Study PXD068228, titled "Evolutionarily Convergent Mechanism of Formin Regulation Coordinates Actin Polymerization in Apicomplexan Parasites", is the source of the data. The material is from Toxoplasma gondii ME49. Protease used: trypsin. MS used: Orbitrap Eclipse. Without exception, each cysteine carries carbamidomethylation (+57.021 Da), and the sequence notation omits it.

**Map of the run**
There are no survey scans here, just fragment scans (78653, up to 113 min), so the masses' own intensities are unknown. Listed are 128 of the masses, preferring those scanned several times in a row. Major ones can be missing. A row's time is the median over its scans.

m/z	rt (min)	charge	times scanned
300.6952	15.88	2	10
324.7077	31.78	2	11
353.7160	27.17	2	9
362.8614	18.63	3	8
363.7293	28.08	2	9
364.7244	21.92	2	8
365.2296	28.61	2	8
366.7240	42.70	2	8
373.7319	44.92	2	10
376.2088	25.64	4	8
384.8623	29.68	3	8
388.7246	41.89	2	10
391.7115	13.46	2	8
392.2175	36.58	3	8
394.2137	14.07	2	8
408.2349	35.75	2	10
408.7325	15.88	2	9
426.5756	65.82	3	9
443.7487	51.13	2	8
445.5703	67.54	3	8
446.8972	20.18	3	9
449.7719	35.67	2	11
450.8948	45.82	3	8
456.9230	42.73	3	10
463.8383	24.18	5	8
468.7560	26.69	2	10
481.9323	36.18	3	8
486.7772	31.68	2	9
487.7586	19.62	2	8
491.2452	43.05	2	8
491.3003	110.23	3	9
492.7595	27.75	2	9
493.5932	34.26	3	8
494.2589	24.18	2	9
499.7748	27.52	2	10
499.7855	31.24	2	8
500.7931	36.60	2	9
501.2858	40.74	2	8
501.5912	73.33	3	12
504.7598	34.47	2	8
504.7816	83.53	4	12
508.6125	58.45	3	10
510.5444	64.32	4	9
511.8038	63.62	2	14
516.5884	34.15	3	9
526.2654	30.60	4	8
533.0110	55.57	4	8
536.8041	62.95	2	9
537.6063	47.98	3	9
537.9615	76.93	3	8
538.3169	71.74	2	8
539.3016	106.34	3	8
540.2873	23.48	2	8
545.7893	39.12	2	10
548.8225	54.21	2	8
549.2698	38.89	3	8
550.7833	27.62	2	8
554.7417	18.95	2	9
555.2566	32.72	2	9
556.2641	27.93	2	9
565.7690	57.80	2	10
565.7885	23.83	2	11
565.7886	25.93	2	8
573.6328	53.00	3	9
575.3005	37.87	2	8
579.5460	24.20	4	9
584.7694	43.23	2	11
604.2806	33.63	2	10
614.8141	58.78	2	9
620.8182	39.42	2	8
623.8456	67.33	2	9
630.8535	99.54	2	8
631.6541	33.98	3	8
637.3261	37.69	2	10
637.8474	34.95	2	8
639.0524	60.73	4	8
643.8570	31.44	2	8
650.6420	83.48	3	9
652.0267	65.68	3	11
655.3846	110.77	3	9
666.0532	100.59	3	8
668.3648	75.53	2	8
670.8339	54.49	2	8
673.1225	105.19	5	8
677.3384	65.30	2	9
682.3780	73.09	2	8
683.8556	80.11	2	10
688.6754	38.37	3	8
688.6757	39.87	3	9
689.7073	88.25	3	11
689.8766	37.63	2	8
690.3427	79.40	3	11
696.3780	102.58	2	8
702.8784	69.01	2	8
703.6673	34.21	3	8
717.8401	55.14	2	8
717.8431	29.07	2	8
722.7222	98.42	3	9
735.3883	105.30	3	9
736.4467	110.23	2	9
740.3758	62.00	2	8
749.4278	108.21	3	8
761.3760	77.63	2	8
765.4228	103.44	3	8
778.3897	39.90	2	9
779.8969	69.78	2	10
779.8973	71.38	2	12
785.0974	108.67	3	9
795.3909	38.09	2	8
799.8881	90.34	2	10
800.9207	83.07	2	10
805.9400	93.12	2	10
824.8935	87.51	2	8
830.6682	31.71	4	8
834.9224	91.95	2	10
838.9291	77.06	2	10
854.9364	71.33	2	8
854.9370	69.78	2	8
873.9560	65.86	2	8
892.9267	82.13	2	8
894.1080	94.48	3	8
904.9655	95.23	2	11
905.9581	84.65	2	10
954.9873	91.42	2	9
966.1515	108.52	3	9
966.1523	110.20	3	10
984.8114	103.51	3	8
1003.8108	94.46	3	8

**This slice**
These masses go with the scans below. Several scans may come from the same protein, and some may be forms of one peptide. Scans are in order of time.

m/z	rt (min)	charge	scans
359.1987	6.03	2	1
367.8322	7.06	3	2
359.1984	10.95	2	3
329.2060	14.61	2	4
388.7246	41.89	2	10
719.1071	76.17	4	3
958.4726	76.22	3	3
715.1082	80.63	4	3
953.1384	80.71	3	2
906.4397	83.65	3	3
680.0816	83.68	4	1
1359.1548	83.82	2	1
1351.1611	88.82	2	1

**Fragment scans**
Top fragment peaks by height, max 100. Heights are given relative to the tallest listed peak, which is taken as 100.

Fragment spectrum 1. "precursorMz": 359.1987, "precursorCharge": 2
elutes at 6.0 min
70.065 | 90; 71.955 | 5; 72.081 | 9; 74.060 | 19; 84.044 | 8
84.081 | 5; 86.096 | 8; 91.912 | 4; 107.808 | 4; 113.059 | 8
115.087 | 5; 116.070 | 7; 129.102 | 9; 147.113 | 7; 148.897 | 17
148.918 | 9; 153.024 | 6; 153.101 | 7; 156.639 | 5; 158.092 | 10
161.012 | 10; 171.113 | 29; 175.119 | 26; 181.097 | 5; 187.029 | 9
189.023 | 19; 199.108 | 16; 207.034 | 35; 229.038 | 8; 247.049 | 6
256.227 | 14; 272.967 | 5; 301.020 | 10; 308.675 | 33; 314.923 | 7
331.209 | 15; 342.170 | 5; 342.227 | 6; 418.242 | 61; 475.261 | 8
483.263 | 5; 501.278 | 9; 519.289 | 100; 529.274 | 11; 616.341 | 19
First choice: TPTSGVR
Confidence: 99%
Fragment ions: P immonium = 70.065, V immonium = 72.081, a1 = 74.060, y1-NH3 = 158.092, a2 = 171.113, y1 = 175.119, b2-H2O = 181.097, b2 = 199.108, y6^2 = 308.675, y3 = 331.209, y4 = 418.242, y5-H2O = 501.278, y5 = 519.289, y6 = 616.341

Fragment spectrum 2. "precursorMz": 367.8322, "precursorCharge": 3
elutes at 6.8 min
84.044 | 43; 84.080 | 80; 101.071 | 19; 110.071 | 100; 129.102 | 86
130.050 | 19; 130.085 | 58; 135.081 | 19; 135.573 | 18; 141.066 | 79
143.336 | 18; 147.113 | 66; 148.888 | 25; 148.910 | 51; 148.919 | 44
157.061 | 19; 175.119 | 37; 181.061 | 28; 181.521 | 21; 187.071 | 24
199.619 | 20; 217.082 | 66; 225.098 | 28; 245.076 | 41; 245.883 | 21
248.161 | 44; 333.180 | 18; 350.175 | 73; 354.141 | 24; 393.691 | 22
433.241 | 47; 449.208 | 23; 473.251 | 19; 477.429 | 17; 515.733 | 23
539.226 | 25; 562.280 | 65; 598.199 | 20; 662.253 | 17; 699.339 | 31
First choice: ADESHEGQTK
Confidence: 99%
Fragment ions: E-H2O immonium = 84.044, K-NH3 immonium = 84.080, Q immonium = 101.071, H immonium = 110.071, y1-H2O = 129.102, y1-NH3 = 130.085, y1 = 147.113, b2 = 187.071, y2 = 248.161, y6^2 = 350.175, internal ESH = 354.141, y7^2 = 393.691, y4 = 433.241, y8-H2O^2 = 449.208, y9^2 = 515.733, y5 = 562.280, y6 = 699.339

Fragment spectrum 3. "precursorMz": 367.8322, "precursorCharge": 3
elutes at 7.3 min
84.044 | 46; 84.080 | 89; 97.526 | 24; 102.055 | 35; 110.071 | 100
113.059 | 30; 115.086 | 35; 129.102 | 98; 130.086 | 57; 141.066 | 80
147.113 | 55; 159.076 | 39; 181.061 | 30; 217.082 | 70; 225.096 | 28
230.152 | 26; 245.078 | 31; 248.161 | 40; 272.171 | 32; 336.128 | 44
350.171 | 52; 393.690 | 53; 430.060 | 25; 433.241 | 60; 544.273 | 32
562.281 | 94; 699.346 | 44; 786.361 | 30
The same precursor as scan 2. The peaks in common include scan 2's y1, y2, y4, y5, y6, y6^2 and y7^2.
First choice: ADESHEGQTK
Confidence: 99%
Fragment ions: E-H2O immonium = 84.044, K-NH3 immonium = 84.080, E immonium = 102.055, H immonium = 110.071, y1-H2O = 129.102, y1-NH3 = 130.086, y1 = 147.113, a2 = 159.076, internal ES = 217.082, internal SH = 225.096, y2-H2O = 230.152, internal DE = 245.078, y2 = 248.161, y6^2 = 350.171, y7^2 = 393.690, y4 = 433.241, y5-H2O = 544.273, y5 = 562.281, y6 = 699.346, y7 = 786.361

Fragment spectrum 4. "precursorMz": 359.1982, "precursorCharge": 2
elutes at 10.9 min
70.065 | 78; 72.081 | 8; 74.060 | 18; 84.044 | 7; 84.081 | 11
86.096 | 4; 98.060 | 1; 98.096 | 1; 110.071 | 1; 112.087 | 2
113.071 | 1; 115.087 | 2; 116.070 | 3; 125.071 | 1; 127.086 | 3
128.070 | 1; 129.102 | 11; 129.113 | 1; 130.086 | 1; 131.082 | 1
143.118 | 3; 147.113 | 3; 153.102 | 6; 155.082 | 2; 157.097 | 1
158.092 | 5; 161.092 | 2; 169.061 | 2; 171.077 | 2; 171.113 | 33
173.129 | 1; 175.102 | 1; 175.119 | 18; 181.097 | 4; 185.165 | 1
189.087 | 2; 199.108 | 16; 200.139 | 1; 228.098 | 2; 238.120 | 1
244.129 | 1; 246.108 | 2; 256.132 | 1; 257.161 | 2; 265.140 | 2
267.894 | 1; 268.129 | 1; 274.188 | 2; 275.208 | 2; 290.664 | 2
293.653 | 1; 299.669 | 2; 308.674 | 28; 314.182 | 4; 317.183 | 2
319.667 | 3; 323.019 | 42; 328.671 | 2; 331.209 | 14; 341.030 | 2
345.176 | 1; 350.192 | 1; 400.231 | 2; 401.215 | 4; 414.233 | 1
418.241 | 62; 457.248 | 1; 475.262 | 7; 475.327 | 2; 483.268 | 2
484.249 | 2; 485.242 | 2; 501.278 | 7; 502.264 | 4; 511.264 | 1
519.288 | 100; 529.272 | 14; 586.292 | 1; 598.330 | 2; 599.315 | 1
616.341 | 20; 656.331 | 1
Same precursor as scan 1, but 5 min later. The peaks in common include scan 1's b2, y1, y3, y4, y5, y6 and y6^2.
First choice: TPTSGVR
Confidence: 99%
Fragment ions: P immonium = 70.065, V immonium = 72.081, a1 = 74.060, R-NH3 immonium = 112.087, internal GV-CO = 129.102, R immonium = 129.113, internal GV = 157.097, y1-NH3 = 158.092, internal TS-CO = 161.092, internal TS-H2O = 171.077, a2 = 171.113, y1 = 175.119, b2-H2O = 181.097, internal TS = 189.087, b2 = 199.108, internal TSG-H2O = 228.098, internal SGV = 244.129, internal TSG = 246.108, y2-NH3 = 257.161, y2 = 274.188, y6-H2O^2 = 299.669, y6^2 = 308.674, y3-NH3 = 314.182, y3 = 331.209, internal TSGV = 345.176, prec-H2O^2 = 350.192, y4-H2O = 400.231, y4-NH3 = 401.215, y4 = 418.241, y5-H2O = 501.278, y5-NH3 = 502.264, y5 = 519.288, y6-H2O = 598.330, y6-NH3 = 599.315, y6 = 616.341

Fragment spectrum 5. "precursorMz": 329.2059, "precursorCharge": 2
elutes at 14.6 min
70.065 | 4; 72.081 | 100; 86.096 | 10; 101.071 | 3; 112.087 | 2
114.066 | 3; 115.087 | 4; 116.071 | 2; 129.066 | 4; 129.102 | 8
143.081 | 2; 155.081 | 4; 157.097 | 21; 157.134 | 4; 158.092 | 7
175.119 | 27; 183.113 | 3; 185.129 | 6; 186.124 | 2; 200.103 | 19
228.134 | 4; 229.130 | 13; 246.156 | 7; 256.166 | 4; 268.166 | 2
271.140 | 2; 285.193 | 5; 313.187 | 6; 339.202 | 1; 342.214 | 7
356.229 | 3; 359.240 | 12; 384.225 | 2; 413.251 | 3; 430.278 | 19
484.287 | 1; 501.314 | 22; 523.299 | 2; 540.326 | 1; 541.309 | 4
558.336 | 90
First choice: VGAALAR
Confidence: 95%
Fragment ions: V immonium = 72.081, L/I immonium = 86.096, internal GA-CO = 101.071, R-NH3 immonium = 112.087, internal AA-CO = 115.087, internal GA = 129.066, a2 = 129.102, internal AA = 143.081, b2 = 157.097, internal AL-CO = 157.134, y1-NH3 = 158.092, y1 = 175.119, internal AL = 185.129, internal GAA = 200.103, b3 = 228.134, y2-NH3 = 229.130, y2 = 246.156, internal AAL = 256.166, internal GAAL = 313.187, y3-NH3 = 342.214, y3 = 359.240, y4-NH3 = 413.251, y4 = 430.278, y5-NH3 = 484.287, y5 = 501.314, y6-NH3 = 541.309, y6 = 558.336

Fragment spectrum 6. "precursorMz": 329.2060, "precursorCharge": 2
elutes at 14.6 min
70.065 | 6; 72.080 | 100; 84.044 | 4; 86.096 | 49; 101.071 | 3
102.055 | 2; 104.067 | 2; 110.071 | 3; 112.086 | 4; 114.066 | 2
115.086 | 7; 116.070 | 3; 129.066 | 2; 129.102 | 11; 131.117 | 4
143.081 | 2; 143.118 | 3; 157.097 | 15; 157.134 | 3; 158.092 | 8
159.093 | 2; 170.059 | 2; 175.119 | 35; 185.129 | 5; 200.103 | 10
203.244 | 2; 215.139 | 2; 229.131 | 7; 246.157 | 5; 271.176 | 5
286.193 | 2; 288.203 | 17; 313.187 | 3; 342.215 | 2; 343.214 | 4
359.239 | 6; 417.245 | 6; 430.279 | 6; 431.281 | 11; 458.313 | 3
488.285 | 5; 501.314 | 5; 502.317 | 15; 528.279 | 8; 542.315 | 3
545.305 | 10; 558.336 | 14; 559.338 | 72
The same precursor as scan 5 and at about the same time. Recurring here: scan 5's b2, y1, y2, y3, y4, y5 and y6.
First choice: VGAALAR
Confidence: 95%
Fragment ions: V immonium = 72.080, L/I immonium = 86.096, internal GA-CO = 101.071, R-NH3 immonium = 112.086, internal AA-CO = 115.086, internal GA = 129.066, a2 = 129.102, internal AA = 143.081, b2 = 157.097, internal AL-CO = 157.134, y1-NH3 = 158.092, y1 = 175.119, internal AL = 185.129, internal GAA = 200.103, y2-NH3 = 229.131, y2 = 246.157, internal GAAL = 313.187, y3-NH3 = 342.215, y3 = 359.239, y4 = 430.279, y5 = 501.314, y6 = 558.336

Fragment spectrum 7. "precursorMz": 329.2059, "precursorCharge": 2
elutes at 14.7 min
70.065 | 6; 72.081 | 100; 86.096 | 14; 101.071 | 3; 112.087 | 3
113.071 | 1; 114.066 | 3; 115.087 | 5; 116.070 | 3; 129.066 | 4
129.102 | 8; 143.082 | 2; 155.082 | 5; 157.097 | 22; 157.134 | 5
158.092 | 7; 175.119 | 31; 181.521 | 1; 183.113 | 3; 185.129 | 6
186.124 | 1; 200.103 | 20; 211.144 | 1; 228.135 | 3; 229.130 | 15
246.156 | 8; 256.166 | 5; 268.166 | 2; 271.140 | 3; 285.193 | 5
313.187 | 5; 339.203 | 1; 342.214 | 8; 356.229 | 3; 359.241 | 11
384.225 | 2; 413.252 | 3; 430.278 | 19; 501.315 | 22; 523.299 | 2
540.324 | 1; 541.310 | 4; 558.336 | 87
The same precursor as scan 5 and at about the same time. Shared peaks include scan 5's b2, b3, y1, y2, y3, y4, y5 and y6.
First choice: VGAALAR
Confidence: 95%
Fragment ions: V immonium = 72.081, L/I immonium = 86.096, internal GA-CO = 101.071, R-NH3 immonium = 112.087, internal AA-CO = 115.087, internal GA = 129.066, a2 = 129.102, internal AA = 143.082, b2 = 157.097, internal AL-CO = 157.134, y1-NH3 = 158.092, y1 = 175.119, internal AL = 185.129, internal GAA = 200.103, b3 = 228.135, y2-NH3 = 229.130, y2 = 246.156, internal AAL = 256.166, internal GAAL = 313.187, y3-NH3 = 342.214, y3 = 359.241, y4-NH3 = 413.252, y4 = 430.278, y5 = 501.315, y6-NH3 = 541.310, y6 = 558.336

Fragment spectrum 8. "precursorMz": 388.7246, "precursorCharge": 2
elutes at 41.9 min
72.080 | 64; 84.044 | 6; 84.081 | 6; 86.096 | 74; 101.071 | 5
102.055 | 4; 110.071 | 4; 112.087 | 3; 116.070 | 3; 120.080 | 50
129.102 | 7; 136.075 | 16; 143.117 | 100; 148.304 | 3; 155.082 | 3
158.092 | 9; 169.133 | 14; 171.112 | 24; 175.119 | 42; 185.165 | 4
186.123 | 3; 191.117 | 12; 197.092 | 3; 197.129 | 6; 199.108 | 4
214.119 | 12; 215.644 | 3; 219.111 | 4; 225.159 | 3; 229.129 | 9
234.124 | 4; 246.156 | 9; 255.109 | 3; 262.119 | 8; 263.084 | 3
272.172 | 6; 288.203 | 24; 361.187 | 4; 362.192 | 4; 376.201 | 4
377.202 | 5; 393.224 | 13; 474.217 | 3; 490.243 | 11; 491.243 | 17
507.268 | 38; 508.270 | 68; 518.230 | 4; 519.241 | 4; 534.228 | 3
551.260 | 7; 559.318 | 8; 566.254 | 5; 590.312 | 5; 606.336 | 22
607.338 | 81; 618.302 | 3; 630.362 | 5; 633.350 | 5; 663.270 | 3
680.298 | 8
First choice: GLVNFAR
Confidence: 99%
Fragment ions: V immonium = 72.080, L/I immonium = 86.096, R-NH3 immonium = 112.087, F immonium = 120.080, a2 = 143.117, y1-NH3 = 158.092, b2 = 171.112, y1 = 175.119, internal VN-CO = 186.123, internal FA-CO = 191.117, internal VN = 214.119, internal FA = 219.111, y2-NH3 = 229.129, internal NF-CO = 234.124, y2 = 246.156, internal NF = 262.119, internal VNF = 361.187, y3-NH3 = 376.201, y3 = 393.224, y4-NH3 = 490.243, y4 = 507.268, y5 = 606.336

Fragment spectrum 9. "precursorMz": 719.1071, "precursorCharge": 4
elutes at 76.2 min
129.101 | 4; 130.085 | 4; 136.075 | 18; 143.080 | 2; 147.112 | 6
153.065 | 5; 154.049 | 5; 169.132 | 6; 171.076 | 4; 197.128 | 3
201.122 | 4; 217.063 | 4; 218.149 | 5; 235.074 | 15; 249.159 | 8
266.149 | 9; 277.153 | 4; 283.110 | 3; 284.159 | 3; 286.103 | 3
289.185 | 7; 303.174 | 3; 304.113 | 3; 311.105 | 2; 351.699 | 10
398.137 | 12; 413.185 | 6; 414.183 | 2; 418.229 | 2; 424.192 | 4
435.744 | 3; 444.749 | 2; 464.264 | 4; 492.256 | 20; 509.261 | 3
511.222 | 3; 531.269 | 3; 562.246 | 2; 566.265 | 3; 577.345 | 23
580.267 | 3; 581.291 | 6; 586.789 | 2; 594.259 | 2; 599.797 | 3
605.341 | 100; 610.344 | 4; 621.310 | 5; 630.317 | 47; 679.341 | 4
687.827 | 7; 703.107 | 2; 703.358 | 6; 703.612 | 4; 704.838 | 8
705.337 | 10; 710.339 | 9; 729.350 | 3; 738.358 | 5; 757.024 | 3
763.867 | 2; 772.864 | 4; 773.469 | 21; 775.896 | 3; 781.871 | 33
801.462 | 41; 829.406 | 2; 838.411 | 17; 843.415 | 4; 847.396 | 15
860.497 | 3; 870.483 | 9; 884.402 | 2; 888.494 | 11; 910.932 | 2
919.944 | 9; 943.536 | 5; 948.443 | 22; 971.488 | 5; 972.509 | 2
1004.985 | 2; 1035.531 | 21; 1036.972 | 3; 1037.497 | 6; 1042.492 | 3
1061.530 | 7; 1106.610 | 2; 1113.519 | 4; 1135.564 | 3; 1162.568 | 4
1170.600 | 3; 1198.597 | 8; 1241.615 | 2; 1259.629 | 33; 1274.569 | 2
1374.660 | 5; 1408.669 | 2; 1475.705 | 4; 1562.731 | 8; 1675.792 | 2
First choice: RATYIPVSM(+15.99)YLSTDPTLTHEYEAAK
Confidence: 99%
Fragment ions: y1-H2O = 129.101, y1-NH3 = 130.085, Y immonium = 136.075, internal AA = 143.080, y1 = 147.112, internal PV-CO = 169.132, internal PV = 197.128, y2-NH3 = 201.122, internal SM(+15.99)-H2O = 217.063, y2 = 218.149, internal SM(+15.99) = 235.074, internal YI-CO = 249.159, internal PVS-H2O = 266.149, internal YI = 277.153, internal M(+15.99)Y-CO = 283.110, internal PVS = 284.159, internal STD-H2O = 286.103, y3 = 289.185, b5^2 = 303.174, internal STD = 304.113, internal M(+15.99)Y = 311.105, b6^2 = 351.699, internal SM(+15.99)Y = 398.137, y4 = 418.229, internal M(+15.99)YL = 424.192, b8-H2O^2 = 435.744, b8^2 = 444.749, a4 = 464.264, b4 = 492.256, b9-H2O^2 = 509.261, internal SM(+15.99)YL = 511.222, y9^2 = 531.269, a5 = 577.345, y5 = 581.291, internal PVSM(+15.99)Y = 594.259, b10^2 = 599.797, b5 = 605.341, y11-H2O^2 = 621.310, y11^2 = 630.317, internal PTLTHE = 679.341, y12^2 = 687.827, prec-CH4SO^4 = 703.107, prec-CH4SO^4 iso1 = 703.358, prec-CH4SO^4 iso2 = 703.612, y6 = 710.339, y13-H2O^2 = 729.350, y13^2 = 738.358, y20^3 = 757.024, y14-H2O^2 = 772.864, a7 = 773.469, y14^2 = 781.871, b7 = 801.462, y15-H2O^2 = 829.406, y15^2 = 838.411, y7 = 847.396, a8 = 860.497, b8-H2O = 870.483, b8 = 888.494, y16-H2O^2 = 910.932, y16^2 = 919.944, y8 = 948.443, y18-CH4SO^2 = 1004.985, b9 = 1035.531, y18^2 = 1036.972, y9 = 1061.530, y10 = 1162.568, a10 = 1170.600, b10 = 1198.597, y11-H2O = 1241.615, y11 = 1259.629, y12 = 1374.660, y13 = 1475.705, y14 = 1562.731, y15 = 1675.792

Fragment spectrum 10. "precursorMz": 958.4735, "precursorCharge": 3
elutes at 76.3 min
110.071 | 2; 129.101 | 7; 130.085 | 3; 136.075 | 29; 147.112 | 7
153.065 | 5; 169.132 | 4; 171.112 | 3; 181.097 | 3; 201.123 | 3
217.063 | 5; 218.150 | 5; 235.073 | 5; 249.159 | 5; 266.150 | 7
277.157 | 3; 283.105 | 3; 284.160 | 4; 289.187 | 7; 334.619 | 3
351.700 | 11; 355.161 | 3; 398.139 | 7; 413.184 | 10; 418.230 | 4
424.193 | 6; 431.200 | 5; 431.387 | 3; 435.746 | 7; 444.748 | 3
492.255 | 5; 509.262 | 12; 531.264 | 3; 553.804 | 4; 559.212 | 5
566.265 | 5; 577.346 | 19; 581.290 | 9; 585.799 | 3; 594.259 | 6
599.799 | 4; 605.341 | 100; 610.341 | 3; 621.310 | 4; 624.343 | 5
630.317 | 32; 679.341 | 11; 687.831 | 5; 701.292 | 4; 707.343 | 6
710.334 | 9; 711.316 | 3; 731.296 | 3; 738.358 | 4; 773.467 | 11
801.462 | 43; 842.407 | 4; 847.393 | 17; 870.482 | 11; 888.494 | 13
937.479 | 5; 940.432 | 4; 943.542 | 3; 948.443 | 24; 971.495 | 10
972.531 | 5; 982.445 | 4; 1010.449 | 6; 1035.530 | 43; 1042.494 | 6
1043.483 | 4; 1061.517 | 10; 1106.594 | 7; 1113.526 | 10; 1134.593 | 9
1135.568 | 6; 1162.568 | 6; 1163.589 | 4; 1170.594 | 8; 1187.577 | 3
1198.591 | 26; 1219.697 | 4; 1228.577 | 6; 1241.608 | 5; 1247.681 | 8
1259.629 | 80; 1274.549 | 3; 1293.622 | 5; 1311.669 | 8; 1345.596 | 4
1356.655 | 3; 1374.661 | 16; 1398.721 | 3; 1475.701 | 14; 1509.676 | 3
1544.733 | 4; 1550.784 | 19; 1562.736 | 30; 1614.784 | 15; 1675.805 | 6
The same neutral mass as scan 9, in a different charge state and at about the same time. Recurring here: that scan's y11, y11^2, y12, y12^2, y13, y13^2, y14 and y15.
First choice: RATYIPVSM(+15.99)YLSTDPTLTHEYEAAK
Confidence: 99%
Fragment ions: H immonium = 110.071, y1-H2O = 129.101, y1-NH3 = 130.085, Y immonium = 136.075, y1 = 147.112, y2-NH3 = 201.123, internal SM(+15.99)-H2O = 217.063, y2 = 218.150, internal SM(+15.99) = 235.073, internal YI-CO = 249.159, internal PVS-H2O = 266.150, internal YI = 277.157, internal PVS = 284.160, y3 = 289.187, b6^2 = 351.700, internal SM(+15.99)Y = 398.139, y4 = 418.230, internal M(+15.99)YL = 424.193, b8-H2O^2 = 435.746, b8^2 = 444.748, b4 = 492.255, b9-H2O^2 = 509.262, y9^2 = 531.264, internal HEYE = 559.212, a5 = 577.346, y5 = 581.290, internal PVSM(+15.99)Y = 594.259, b10^2 = 599.799, b5 = 605.341, y11-H2O^2 = 621.310, y11^2 = 630.317, internal PTLTHE = 679.341, y12^2 = 687.831, internal PVSM(+15.99)YL = 707.343, y6 = 710.334, y13^2 = 738.358, a7 = 773.467, b7 = 801.462, y7 = 847.393, b8-H2O = 870.482, b8 = 888.494, y8 = 948.443, b9 = 1035.530, y9 = 1061.517, b10-CH4SO = 1134.593, y10 = 1162.568, a10 = 1170.594, b10 = 1198.591, y11-H2O = 1241.608, b11-CH4SO = 1247.681, y11 = 1259.629, b11 = 1311.669, y12-H2O = 1356.655, y12 = 1374.661, b12 = 1398.721, y13 = 1475.701, y14-H2O = 1544.733, b14-CH4SO = 1550.784, y14 = 1562.736, b14 = 1614.784, y15 = 1675.805

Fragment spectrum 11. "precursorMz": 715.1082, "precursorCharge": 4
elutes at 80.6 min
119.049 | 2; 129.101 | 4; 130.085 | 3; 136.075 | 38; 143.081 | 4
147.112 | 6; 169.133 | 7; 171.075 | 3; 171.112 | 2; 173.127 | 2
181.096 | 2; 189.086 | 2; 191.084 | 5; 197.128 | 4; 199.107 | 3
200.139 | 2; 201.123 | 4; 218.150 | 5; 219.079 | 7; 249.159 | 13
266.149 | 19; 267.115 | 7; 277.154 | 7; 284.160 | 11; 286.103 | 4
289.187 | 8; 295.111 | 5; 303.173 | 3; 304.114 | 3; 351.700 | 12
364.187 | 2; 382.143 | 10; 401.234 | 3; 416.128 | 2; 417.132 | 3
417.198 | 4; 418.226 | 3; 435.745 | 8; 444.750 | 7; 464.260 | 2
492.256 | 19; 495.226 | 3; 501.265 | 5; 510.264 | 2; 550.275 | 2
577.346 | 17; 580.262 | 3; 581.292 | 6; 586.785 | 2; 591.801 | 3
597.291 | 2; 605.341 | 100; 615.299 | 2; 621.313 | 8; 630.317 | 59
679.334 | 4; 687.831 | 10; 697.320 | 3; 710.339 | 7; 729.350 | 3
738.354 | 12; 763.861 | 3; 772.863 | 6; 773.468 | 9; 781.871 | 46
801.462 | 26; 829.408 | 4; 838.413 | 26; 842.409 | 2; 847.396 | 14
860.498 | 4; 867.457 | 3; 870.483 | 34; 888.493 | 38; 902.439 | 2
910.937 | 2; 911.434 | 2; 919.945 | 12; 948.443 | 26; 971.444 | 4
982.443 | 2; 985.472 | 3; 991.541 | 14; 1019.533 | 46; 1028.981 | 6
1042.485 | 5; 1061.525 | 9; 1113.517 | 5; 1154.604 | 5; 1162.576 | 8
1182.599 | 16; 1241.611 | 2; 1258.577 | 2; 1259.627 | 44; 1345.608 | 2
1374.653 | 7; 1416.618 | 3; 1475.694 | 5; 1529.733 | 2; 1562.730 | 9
Relative to scan 10, the neutral mass is about 15.99 Da lighter. Shared peaks include that scan's y10, y11, y11^2, y12, y12^2, y13, y13^2 and y14. Shifted by that mass, divided by the ion's charge: scan 10's b9 to 1019.533, b10 to 1182.599, b10^2 to 591.801.
First choice: RATYIPVSMYLSTDPTLTHEYEAAK
Confidence: 99%
Fragment ions: y1-H2O = 129.101, y1-NH3 = 130.085, Y immonium = 136.075, internal AA = 143.081, y1 = 147.112, internal PV-CO = 169.133, internal ST-H2O = 171.075, internal PT-CO = 171.112, internal PT-H2O = 181.096, internal ST = 189.086, internal SM-CO = 191.084, internal PV = 197.128, internal PT = 199.107, y2-H2O = 200.139, y2-NH3 = 201.123, y2 = 218.150, internal SM = 219.079, internal YI-CO = 249.159, internal PVS-H2O = 266.149, internal MY-CO = 267.115, internal YI = 277.154, internal PVS = 284.160, internal STD-H2O = 286.103, y3 = 289.187, internal MY = 295.111, b5^2 = 303.173, internal STD = 304.114, b6^2 = 351.700, internal YLS = 364.187, internal SMY = 382.143, b7^2 = 401.234, internal LSTD = 417.198, y4 = 418.226, b8-H2O^2 = 435.745, b8^2 = 444.750, a4 = 464.260, b4 = 492.256, internal SMYL = 495.226, b9-H2O^2 = 501.265, a5 = 577.346, y5 = 581.292, b10^2 = 591.801, b5 = 605.341, y11-H2O^2 = 621.313, y11^2 = 630.317, y12^2 = 687.831, y6 = 710.339, y13-H2O^2 = 729.350, y13^2 = 738.354, y14-H2O^2 = 772.863, a7 = 773.468, y14^2 = 781.871, b7 = 801.462, y15-H2O^2 = 829.408, y15^2 = 838.413, y7 = 847.396, a8 = 860.498, b8-H2O = 870.483, b8 = 888.493, y16-H2O^2 = 910.937, y16-NH3^2 = 911.434, y16^2 = 919.945, y8 = 948.443, y17^2 = 985.472, a9 = 991.541, b9 = 1019.533, y18^2 = 1028.981, y9 = 1061.525, a10 = 1154.604, y10 = 1162.576, b10 = 1182.599, y11-H2O = 1241.611, y11 = 1259.627, y12 = 1374.653, y13 = 1475.694, y14 = 1562.730

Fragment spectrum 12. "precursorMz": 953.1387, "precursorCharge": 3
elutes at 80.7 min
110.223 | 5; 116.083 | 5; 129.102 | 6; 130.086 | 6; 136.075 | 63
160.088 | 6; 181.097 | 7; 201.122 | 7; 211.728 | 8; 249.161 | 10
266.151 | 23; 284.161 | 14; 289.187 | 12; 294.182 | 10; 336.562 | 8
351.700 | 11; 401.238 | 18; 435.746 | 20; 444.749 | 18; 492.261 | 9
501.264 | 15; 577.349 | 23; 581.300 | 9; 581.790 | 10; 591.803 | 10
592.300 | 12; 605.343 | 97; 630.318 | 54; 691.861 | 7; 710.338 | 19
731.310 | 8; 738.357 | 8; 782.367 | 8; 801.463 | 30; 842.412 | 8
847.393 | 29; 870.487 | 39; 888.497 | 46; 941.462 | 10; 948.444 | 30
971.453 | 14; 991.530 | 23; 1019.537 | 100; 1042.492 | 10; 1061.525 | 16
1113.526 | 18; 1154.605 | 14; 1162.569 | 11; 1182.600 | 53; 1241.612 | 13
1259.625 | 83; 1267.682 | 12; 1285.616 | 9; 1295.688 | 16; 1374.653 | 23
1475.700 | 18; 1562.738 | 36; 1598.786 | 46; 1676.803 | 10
Same neutral mass as scan 11, in a different charge state and at about the same time. Recurring here: that scan's y9, y10, y11, y11^2, y12, y13, y13^2 and y14.
First choice: RATYIPVSMYLSTDPTLTHEYEAAK
Confidence: 99%
Fragment ions: y1-H2O = 129.102, y1-NH3 = 130.086, Y immonium = 136.075, y2-NH3 = 201.122, internal PVS-H2O = 266.151, internal PVS = 284.161, y3 = 289.187, b6^2 = 351.700, b7^2 = 401.238, b8-H2O^2 = 435.746, b8^2 = 444.749, b4 = 492.261, b9-H2O^2 = 501.264, a5 = 577.349, y5 = 581.300, y10^2 = 581.790, b10^2 = 591.803, b10^2 iso1 = 592.300, b5 = 605.343, y11^2 = 630.318, b12^2 = 691.861, y6 = 710.338, y13^2 = 738.357, b7 = 801.463, y7 = 847.393, b8-H2O = 870.487, b8 = 888.497, y8 = 948.444, b9 = 1019.537, y9 = 1061.525, a10 = 1154.605, y10 = 1162.569, b10 = 1182.600, y11-H2O = 1241.612, y11 = 1259.625, a11 = 1267.682, b11 = 1295.688, y12 = 1374.653, y13 = 1475.700, y14 = 1562.738, b14 = 1598.786

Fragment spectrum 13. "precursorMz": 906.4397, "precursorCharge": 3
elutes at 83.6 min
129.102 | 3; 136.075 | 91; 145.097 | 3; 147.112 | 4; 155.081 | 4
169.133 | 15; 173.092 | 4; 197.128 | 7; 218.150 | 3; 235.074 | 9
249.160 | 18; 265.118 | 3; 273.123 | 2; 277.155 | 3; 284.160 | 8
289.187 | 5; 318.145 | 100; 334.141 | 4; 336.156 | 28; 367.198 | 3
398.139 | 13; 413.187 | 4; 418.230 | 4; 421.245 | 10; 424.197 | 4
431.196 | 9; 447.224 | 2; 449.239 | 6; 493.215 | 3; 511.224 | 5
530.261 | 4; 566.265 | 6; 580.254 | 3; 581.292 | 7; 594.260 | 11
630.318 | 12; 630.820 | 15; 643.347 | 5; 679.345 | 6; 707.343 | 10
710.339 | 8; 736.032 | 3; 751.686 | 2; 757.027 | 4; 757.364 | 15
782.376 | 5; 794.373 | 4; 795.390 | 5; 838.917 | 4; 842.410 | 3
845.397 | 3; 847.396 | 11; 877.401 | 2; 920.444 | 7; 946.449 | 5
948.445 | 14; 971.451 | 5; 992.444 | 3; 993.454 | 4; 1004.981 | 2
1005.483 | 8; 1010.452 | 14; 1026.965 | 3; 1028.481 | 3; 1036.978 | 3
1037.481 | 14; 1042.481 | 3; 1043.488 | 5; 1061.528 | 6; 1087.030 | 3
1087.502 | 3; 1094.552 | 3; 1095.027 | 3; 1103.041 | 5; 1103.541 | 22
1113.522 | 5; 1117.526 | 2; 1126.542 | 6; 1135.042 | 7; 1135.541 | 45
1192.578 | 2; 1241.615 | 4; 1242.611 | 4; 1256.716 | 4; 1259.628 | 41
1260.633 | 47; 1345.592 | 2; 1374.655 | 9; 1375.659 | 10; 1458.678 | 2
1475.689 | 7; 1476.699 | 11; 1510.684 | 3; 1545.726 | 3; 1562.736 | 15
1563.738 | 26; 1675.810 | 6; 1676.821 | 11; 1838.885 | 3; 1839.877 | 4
Against scan 10, the neutral mass is about 156.10 Da lighter. Recurring here: that scan's y8, y9, y11, y11^2, y12, y13, y14 and y15. Moved by the same mass: scan 10's b4 to 336.156 (b3 here), b5 to 449.239 (b4 here), b10 to 1042.481 (b9 here), b12 to 1242.611 (b11 here), b14 to 1458.678 (b13 here).
First choice: ATYIPVSM(+15.99)YLSTDPTLTHEYEAAK
Confidence: 99%
Fragment ions: y1-H2O = 129.102, Y immonium = 136.075, y3^2 = 145.097, y1 = 147.112, b2-H2O = 155.081, internal PV-CO = 169.133, b2 = 173.092, internal PV = 197.128, y2 = 218.150, internal SM(+15.99) = 235.074, internal YI-CO = 249.160, internal TY = 265.118, internal YI = 277.155, internal PVS = 284.160, y3 = 289.187, b3-H2O = 318.145, internal VSM(+15.99) = 334.141, b3 = 336.156, internal SM(+15.99)Y = 398.139, y4 = 418.230, a4 = 421.245, y7^2 = 424.197, internal PVSM(+15.99) = 431.196, b4 = 449.239, internal SM(+15.99)YL = 511.224, y5 = 581.292, internal PVSM(+15.99)Y = 594.260, y11^2 = 630.318, y11^2 iso1 = 630.820, internal PTLTHE = 679.345, internal PVSM(+15.99)YL = 707.343, y6 = 710.339, y7 = 847.396, y8 = 948.445, y17^2 = 993.454, y18-CH4SO^2 = 1004.981, y18^2 = 1036.978, b9 = 1042.481, y9 = 1061.528, y20-CH4SO^2 = 1103.041, y20^2 = 1135.042, y11-H2O = 1241.615, b11 = 1242.611, y11 = 1259.628, y11 iso1 = 1260.633, y12 = 1374.655, y12 iso1 = 1375.659, b13 = 1458.678, y13 = 1475.689, y13 iso1 = 1476.699, y14 = 1562.736, y14 iso1 = 1563.738, y15 = 1675.810, y15 iso1 = 1676.821, y16 = 1838.885, y16 iso1 = 1839.877

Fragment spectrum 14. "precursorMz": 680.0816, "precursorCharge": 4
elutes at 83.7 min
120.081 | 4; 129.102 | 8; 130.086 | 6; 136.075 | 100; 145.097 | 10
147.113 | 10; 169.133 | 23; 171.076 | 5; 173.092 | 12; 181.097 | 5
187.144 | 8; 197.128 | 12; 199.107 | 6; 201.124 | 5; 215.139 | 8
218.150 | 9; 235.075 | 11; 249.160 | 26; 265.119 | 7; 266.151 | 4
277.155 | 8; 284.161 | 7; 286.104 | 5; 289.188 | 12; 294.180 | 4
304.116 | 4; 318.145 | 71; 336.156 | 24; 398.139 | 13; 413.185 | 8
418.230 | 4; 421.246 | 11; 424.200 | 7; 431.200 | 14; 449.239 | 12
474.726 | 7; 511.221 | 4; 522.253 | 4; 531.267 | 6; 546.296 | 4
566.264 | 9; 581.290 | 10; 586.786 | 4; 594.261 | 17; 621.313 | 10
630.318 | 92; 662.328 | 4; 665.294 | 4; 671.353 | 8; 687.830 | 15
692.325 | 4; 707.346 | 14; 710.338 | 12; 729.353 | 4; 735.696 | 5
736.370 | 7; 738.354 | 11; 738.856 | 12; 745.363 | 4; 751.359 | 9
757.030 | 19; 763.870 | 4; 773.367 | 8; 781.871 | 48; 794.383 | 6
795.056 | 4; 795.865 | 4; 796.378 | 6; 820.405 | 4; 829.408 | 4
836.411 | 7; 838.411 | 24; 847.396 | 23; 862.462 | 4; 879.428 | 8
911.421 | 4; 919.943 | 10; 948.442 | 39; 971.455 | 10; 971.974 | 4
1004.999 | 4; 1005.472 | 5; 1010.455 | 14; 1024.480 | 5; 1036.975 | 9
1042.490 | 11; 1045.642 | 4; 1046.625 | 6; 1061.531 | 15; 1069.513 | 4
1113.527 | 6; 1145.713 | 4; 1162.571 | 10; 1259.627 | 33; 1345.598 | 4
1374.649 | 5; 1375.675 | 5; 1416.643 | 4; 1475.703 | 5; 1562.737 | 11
Same neutral mass as scan 13, at another charge and at about the same time. Shared peaks include scan 13's y8, y9, y11, y11^2, y12, y13, y14 and y18^2.
First choice: ATYIPVSM(+15.99)YLSTDPTLTHEYEAAK
Confidence: 99%
Fragment ions: y1-H2O = 129.102, y1-NH3 = 130.086, Y immonium = 136.075, y3^2 = 145.097, y1 = 147.113, internal PV-CO = 169.133, b2 = 173.092, internal PT-H2O = 181.097, internal TL-CO = 187.144, internal PV = 197.128, internal PT = 199.107, y2-NH3 = 201.124, internal TL = 215.139, y2 = 218.150, internal SM(+15.99) = 235.075, internal YI-CO = 249.160, internal TY = 265.119, internal PVS-H2O = 266.151, internal YI = 277.155, internal PVS = 284.161, internal STD-H2O = 286.104, y3 = 289.188, internal STD = 304.116, b3-H2O = 318.145, b3 = 336.156, internal SM(+15.99)Y = 398.139, y4 = 418.230, a4 = 421.246, y7^2 = 424.200, b4 = 449.239, y8^2 = 474.726, internal SM(+15.99)YL = 511.221, y9^2 = 531.267, b5 = 546.296, y5 = 581.290, internal PVSM(+15.99)Y = 594.261, y11-H2O^2 = 621.313, y11^2 = 630.318, y12^2 = 687.830, y6-H2O = 692.325, internal PVSM(+15.99)YL = 707.346, y6 = 710.338, y13-H2O^2 = 729.353, y13^2 = 738.354, y13^2 iso1 = 738.856, y20^3 = 757.030, y14^2 = 781.871, y15-H2O^2 = 829.408, y15^2 = 838.411, y7 = 847.396, b8 = 879.428, y16-NH3^2 = 911.421, y16^2 = 919.943, y8 = 948.442, b9-H2O = 1024.480, y18^2 = 1036.975, b9 = 1042.490, y9 = 1061.531, y10 = 1162.571, y11 = 1259.627, y12 = 1374.649, y13 = 1475.703, y14 = 1562.737

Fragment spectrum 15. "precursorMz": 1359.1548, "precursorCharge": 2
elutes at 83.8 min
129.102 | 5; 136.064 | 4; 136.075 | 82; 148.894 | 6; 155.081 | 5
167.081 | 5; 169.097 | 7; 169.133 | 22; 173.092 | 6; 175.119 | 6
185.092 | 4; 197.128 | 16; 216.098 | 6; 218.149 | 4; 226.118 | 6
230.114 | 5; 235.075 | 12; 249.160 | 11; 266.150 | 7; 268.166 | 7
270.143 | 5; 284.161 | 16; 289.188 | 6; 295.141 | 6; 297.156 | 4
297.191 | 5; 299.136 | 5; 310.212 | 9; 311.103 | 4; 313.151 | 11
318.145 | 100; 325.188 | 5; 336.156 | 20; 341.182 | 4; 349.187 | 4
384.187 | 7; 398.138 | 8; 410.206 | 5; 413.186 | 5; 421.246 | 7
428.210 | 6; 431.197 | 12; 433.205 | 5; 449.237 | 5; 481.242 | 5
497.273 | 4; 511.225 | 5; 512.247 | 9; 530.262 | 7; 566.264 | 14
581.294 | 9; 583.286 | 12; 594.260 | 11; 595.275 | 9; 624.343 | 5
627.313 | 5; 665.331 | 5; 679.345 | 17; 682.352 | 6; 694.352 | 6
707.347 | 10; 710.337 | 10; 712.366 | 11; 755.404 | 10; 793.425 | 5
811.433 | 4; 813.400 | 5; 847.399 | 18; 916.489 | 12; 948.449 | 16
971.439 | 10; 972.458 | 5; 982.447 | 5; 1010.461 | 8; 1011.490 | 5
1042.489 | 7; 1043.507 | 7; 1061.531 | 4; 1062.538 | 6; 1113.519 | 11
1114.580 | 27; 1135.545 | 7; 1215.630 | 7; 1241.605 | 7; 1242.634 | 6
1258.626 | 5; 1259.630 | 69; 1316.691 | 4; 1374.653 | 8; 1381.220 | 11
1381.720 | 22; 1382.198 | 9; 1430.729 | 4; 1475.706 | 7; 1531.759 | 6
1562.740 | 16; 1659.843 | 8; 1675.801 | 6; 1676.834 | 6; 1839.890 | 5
The same neutral mass as scan 13, at another charge and at about the same time. Recurring here: that scan's y7, y8, y9, y11, y12, y13, y14 and y15.
First choice: ATYIPVSM(+15.99)YLSTDPTLTHEYEAAK
Confidence: 99%
Fragment ions: y1-H2O = 129.102, Y immonium = 136.075, b2-H2O = 155.081, b2 = 173.092, y2 = 218.149, internal PVS-H2O = 266.150, internal PVS = 284.161, y3 = 289.188, internal IPV = 310.212, b3-H2O = 318.145, b3 = 336.156, internal SM(+15.99)Y = 398.138, a4 = 421.246, internal PVSM(+15.99) = 431.197, b4 = 449.237, internal LTHE = 481.242, internal SM(+15.99)YL = 511.225, y5 = 581.294, internal PVSM(+15.99)Y = 594.260, internal PTLTHE = 679.345, internal PVSM(+15.99)YL = 707.347, y6 = 710.337, y7 = 847.399, y8 = 948.449, b9 = 1042.489, y9-H2O = 1043.507, y9 = 1061.531, y11-H2O = 1241.605, y11 = 1259.630, y12 = 1374.653, y13 = 1475.706, y14 = 1562.740, y15 = 1675.801

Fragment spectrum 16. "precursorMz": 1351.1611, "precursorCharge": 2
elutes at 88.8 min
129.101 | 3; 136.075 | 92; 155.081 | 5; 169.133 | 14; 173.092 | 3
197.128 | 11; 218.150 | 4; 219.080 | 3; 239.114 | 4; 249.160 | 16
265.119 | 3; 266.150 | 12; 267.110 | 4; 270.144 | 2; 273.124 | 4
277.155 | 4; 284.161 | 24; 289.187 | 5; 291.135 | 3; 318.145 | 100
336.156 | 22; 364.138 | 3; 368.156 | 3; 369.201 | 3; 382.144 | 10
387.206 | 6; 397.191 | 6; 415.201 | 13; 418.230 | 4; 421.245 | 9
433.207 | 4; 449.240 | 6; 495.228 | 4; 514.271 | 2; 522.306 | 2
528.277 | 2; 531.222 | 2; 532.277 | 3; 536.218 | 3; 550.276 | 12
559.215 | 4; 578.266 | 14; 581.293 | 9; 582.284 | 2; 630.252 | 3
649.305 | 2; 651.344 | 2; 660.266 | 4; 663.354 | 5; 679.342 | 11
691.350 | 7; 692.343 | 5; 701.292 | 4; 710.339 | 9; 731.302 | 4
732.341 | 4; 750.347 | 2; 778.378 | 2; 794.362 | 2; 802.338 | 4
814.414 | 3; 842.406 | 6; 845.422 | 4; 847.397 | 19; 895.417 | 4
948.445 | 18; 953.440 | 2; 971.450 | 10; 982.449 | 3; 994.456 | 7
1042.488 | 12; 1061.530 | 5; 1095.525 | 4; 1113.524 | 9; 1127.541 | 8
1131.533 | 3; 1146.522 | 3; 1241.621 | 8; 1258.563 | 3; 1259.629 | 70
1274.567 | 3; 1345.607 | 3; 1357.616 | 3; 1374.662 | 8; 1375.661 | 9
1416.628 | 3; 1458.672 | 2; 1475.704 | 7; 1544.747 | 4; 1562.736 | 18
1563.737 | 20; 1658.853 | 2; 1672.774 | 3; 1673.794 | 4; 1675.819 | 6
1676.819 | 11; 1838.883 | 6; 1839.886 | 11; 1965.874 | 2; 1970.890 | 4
Compared with scan 15, this peptide measures about 15.99 Da lighter. Recurring here: that scan's y7, y8, y9, y11, y12, y13, y14 and y15.
First choice: ATYIPVSMYLSTDPTLTHEYEAAK
Confidence: 99%
Fragment ions: y1-H2O = 129.101, Y immonium = 136.075, b2-H2O = 155.081, internal PV-CO = 169.133, b2 = 173.092, internal PV = 197.128, y2 = 218.150, internal SM = 219.080, internal TH = 239.114, internal YI-CO = 249.160, internal TY = 265.119, internal PVS-H2O = 266.150, internal HE = 267.110, internal YI = 277.155, internal PVS = 284.161, y3 = 289.187, b3-H2O = 318.145, b3 = 336.156, internal THE = 368.156, internal SMY = 382.144, internal PVSM = 415.201, y4 = 418.230, a4 = 421.245, b4 = 449.240, internal SMYL = 495.228, internal THEY = 531.222, internal HEYE = 559.215, internal PVSMY = 578.266, y5 = 581.293, internal PTLTHE = 679.342, internal PVSMYL = 691.350, y6 = 710.339, b8-H2O = 845.422, y7 = 847.397, y8 = 948.445, y9 = 1061.530, y11-H2O = 1241.621, y11 = 1259.629, y12 = 1374.662, y12 iso1 = 1375.661, y13-NH3 = 1458.672, y13 = 1475.704, y14 = 1562.736, y14 iso1 = 1563.737, y15 = 1675.819, y15 iso1 = 1676.819, y16 = 1838.883, y16 iso1 = 1839.886

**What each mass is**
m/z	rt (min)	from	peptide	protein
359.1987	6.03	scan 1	TPTSGVR	GRA12
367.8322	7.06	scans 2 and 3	ADESHEGQTK	GRA12
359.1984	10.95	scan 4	TPTSGVR	GRA12
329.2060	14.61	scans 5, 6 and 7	VGAALAR	GRA12
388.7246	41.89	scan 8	GLVNFAR	GRA12
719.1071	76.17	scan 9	RATYIPVSM(+15.99)YLSTDPTLTHEYEAAK	GRA12
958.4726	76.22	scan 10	RATYIPVSM(+15.99)YLSTDPTLTHEYEAAK	GRA12
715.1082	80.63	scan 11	RATYIPVSMYLSTDPTLTHEYEAAK	GRA12
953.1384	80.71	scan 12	RATYIPVSMYLSTDPTLTHEYEAAK	GRA12
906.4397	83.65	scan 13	ATYIPVSM(+15.99)YLSTDPTLTHEYEAAK	GRA12
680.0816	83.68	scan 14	ATYIPVSM(+15.99)YLSTDPTLTHEYEAAK	GRA12
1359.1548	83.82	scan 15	ATYIPVSM(+15.99)YLSTDPTLTHEYEAAK	GRA12
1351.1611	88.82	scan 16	ATYIPVSMYLSTDPTLTHEYEAAK	GRA12

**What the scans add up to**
- Scans 1, 2, 3, 4, 5, 6, 7, 8, 9, 10, 11, 12, 13, 14, 15 and 16: 6 peptides of Dense granule protein GRA12 (GRA12, S8GHD8). These scans cover residues 358-382, 393-406 and 412-428 of its 436 residues.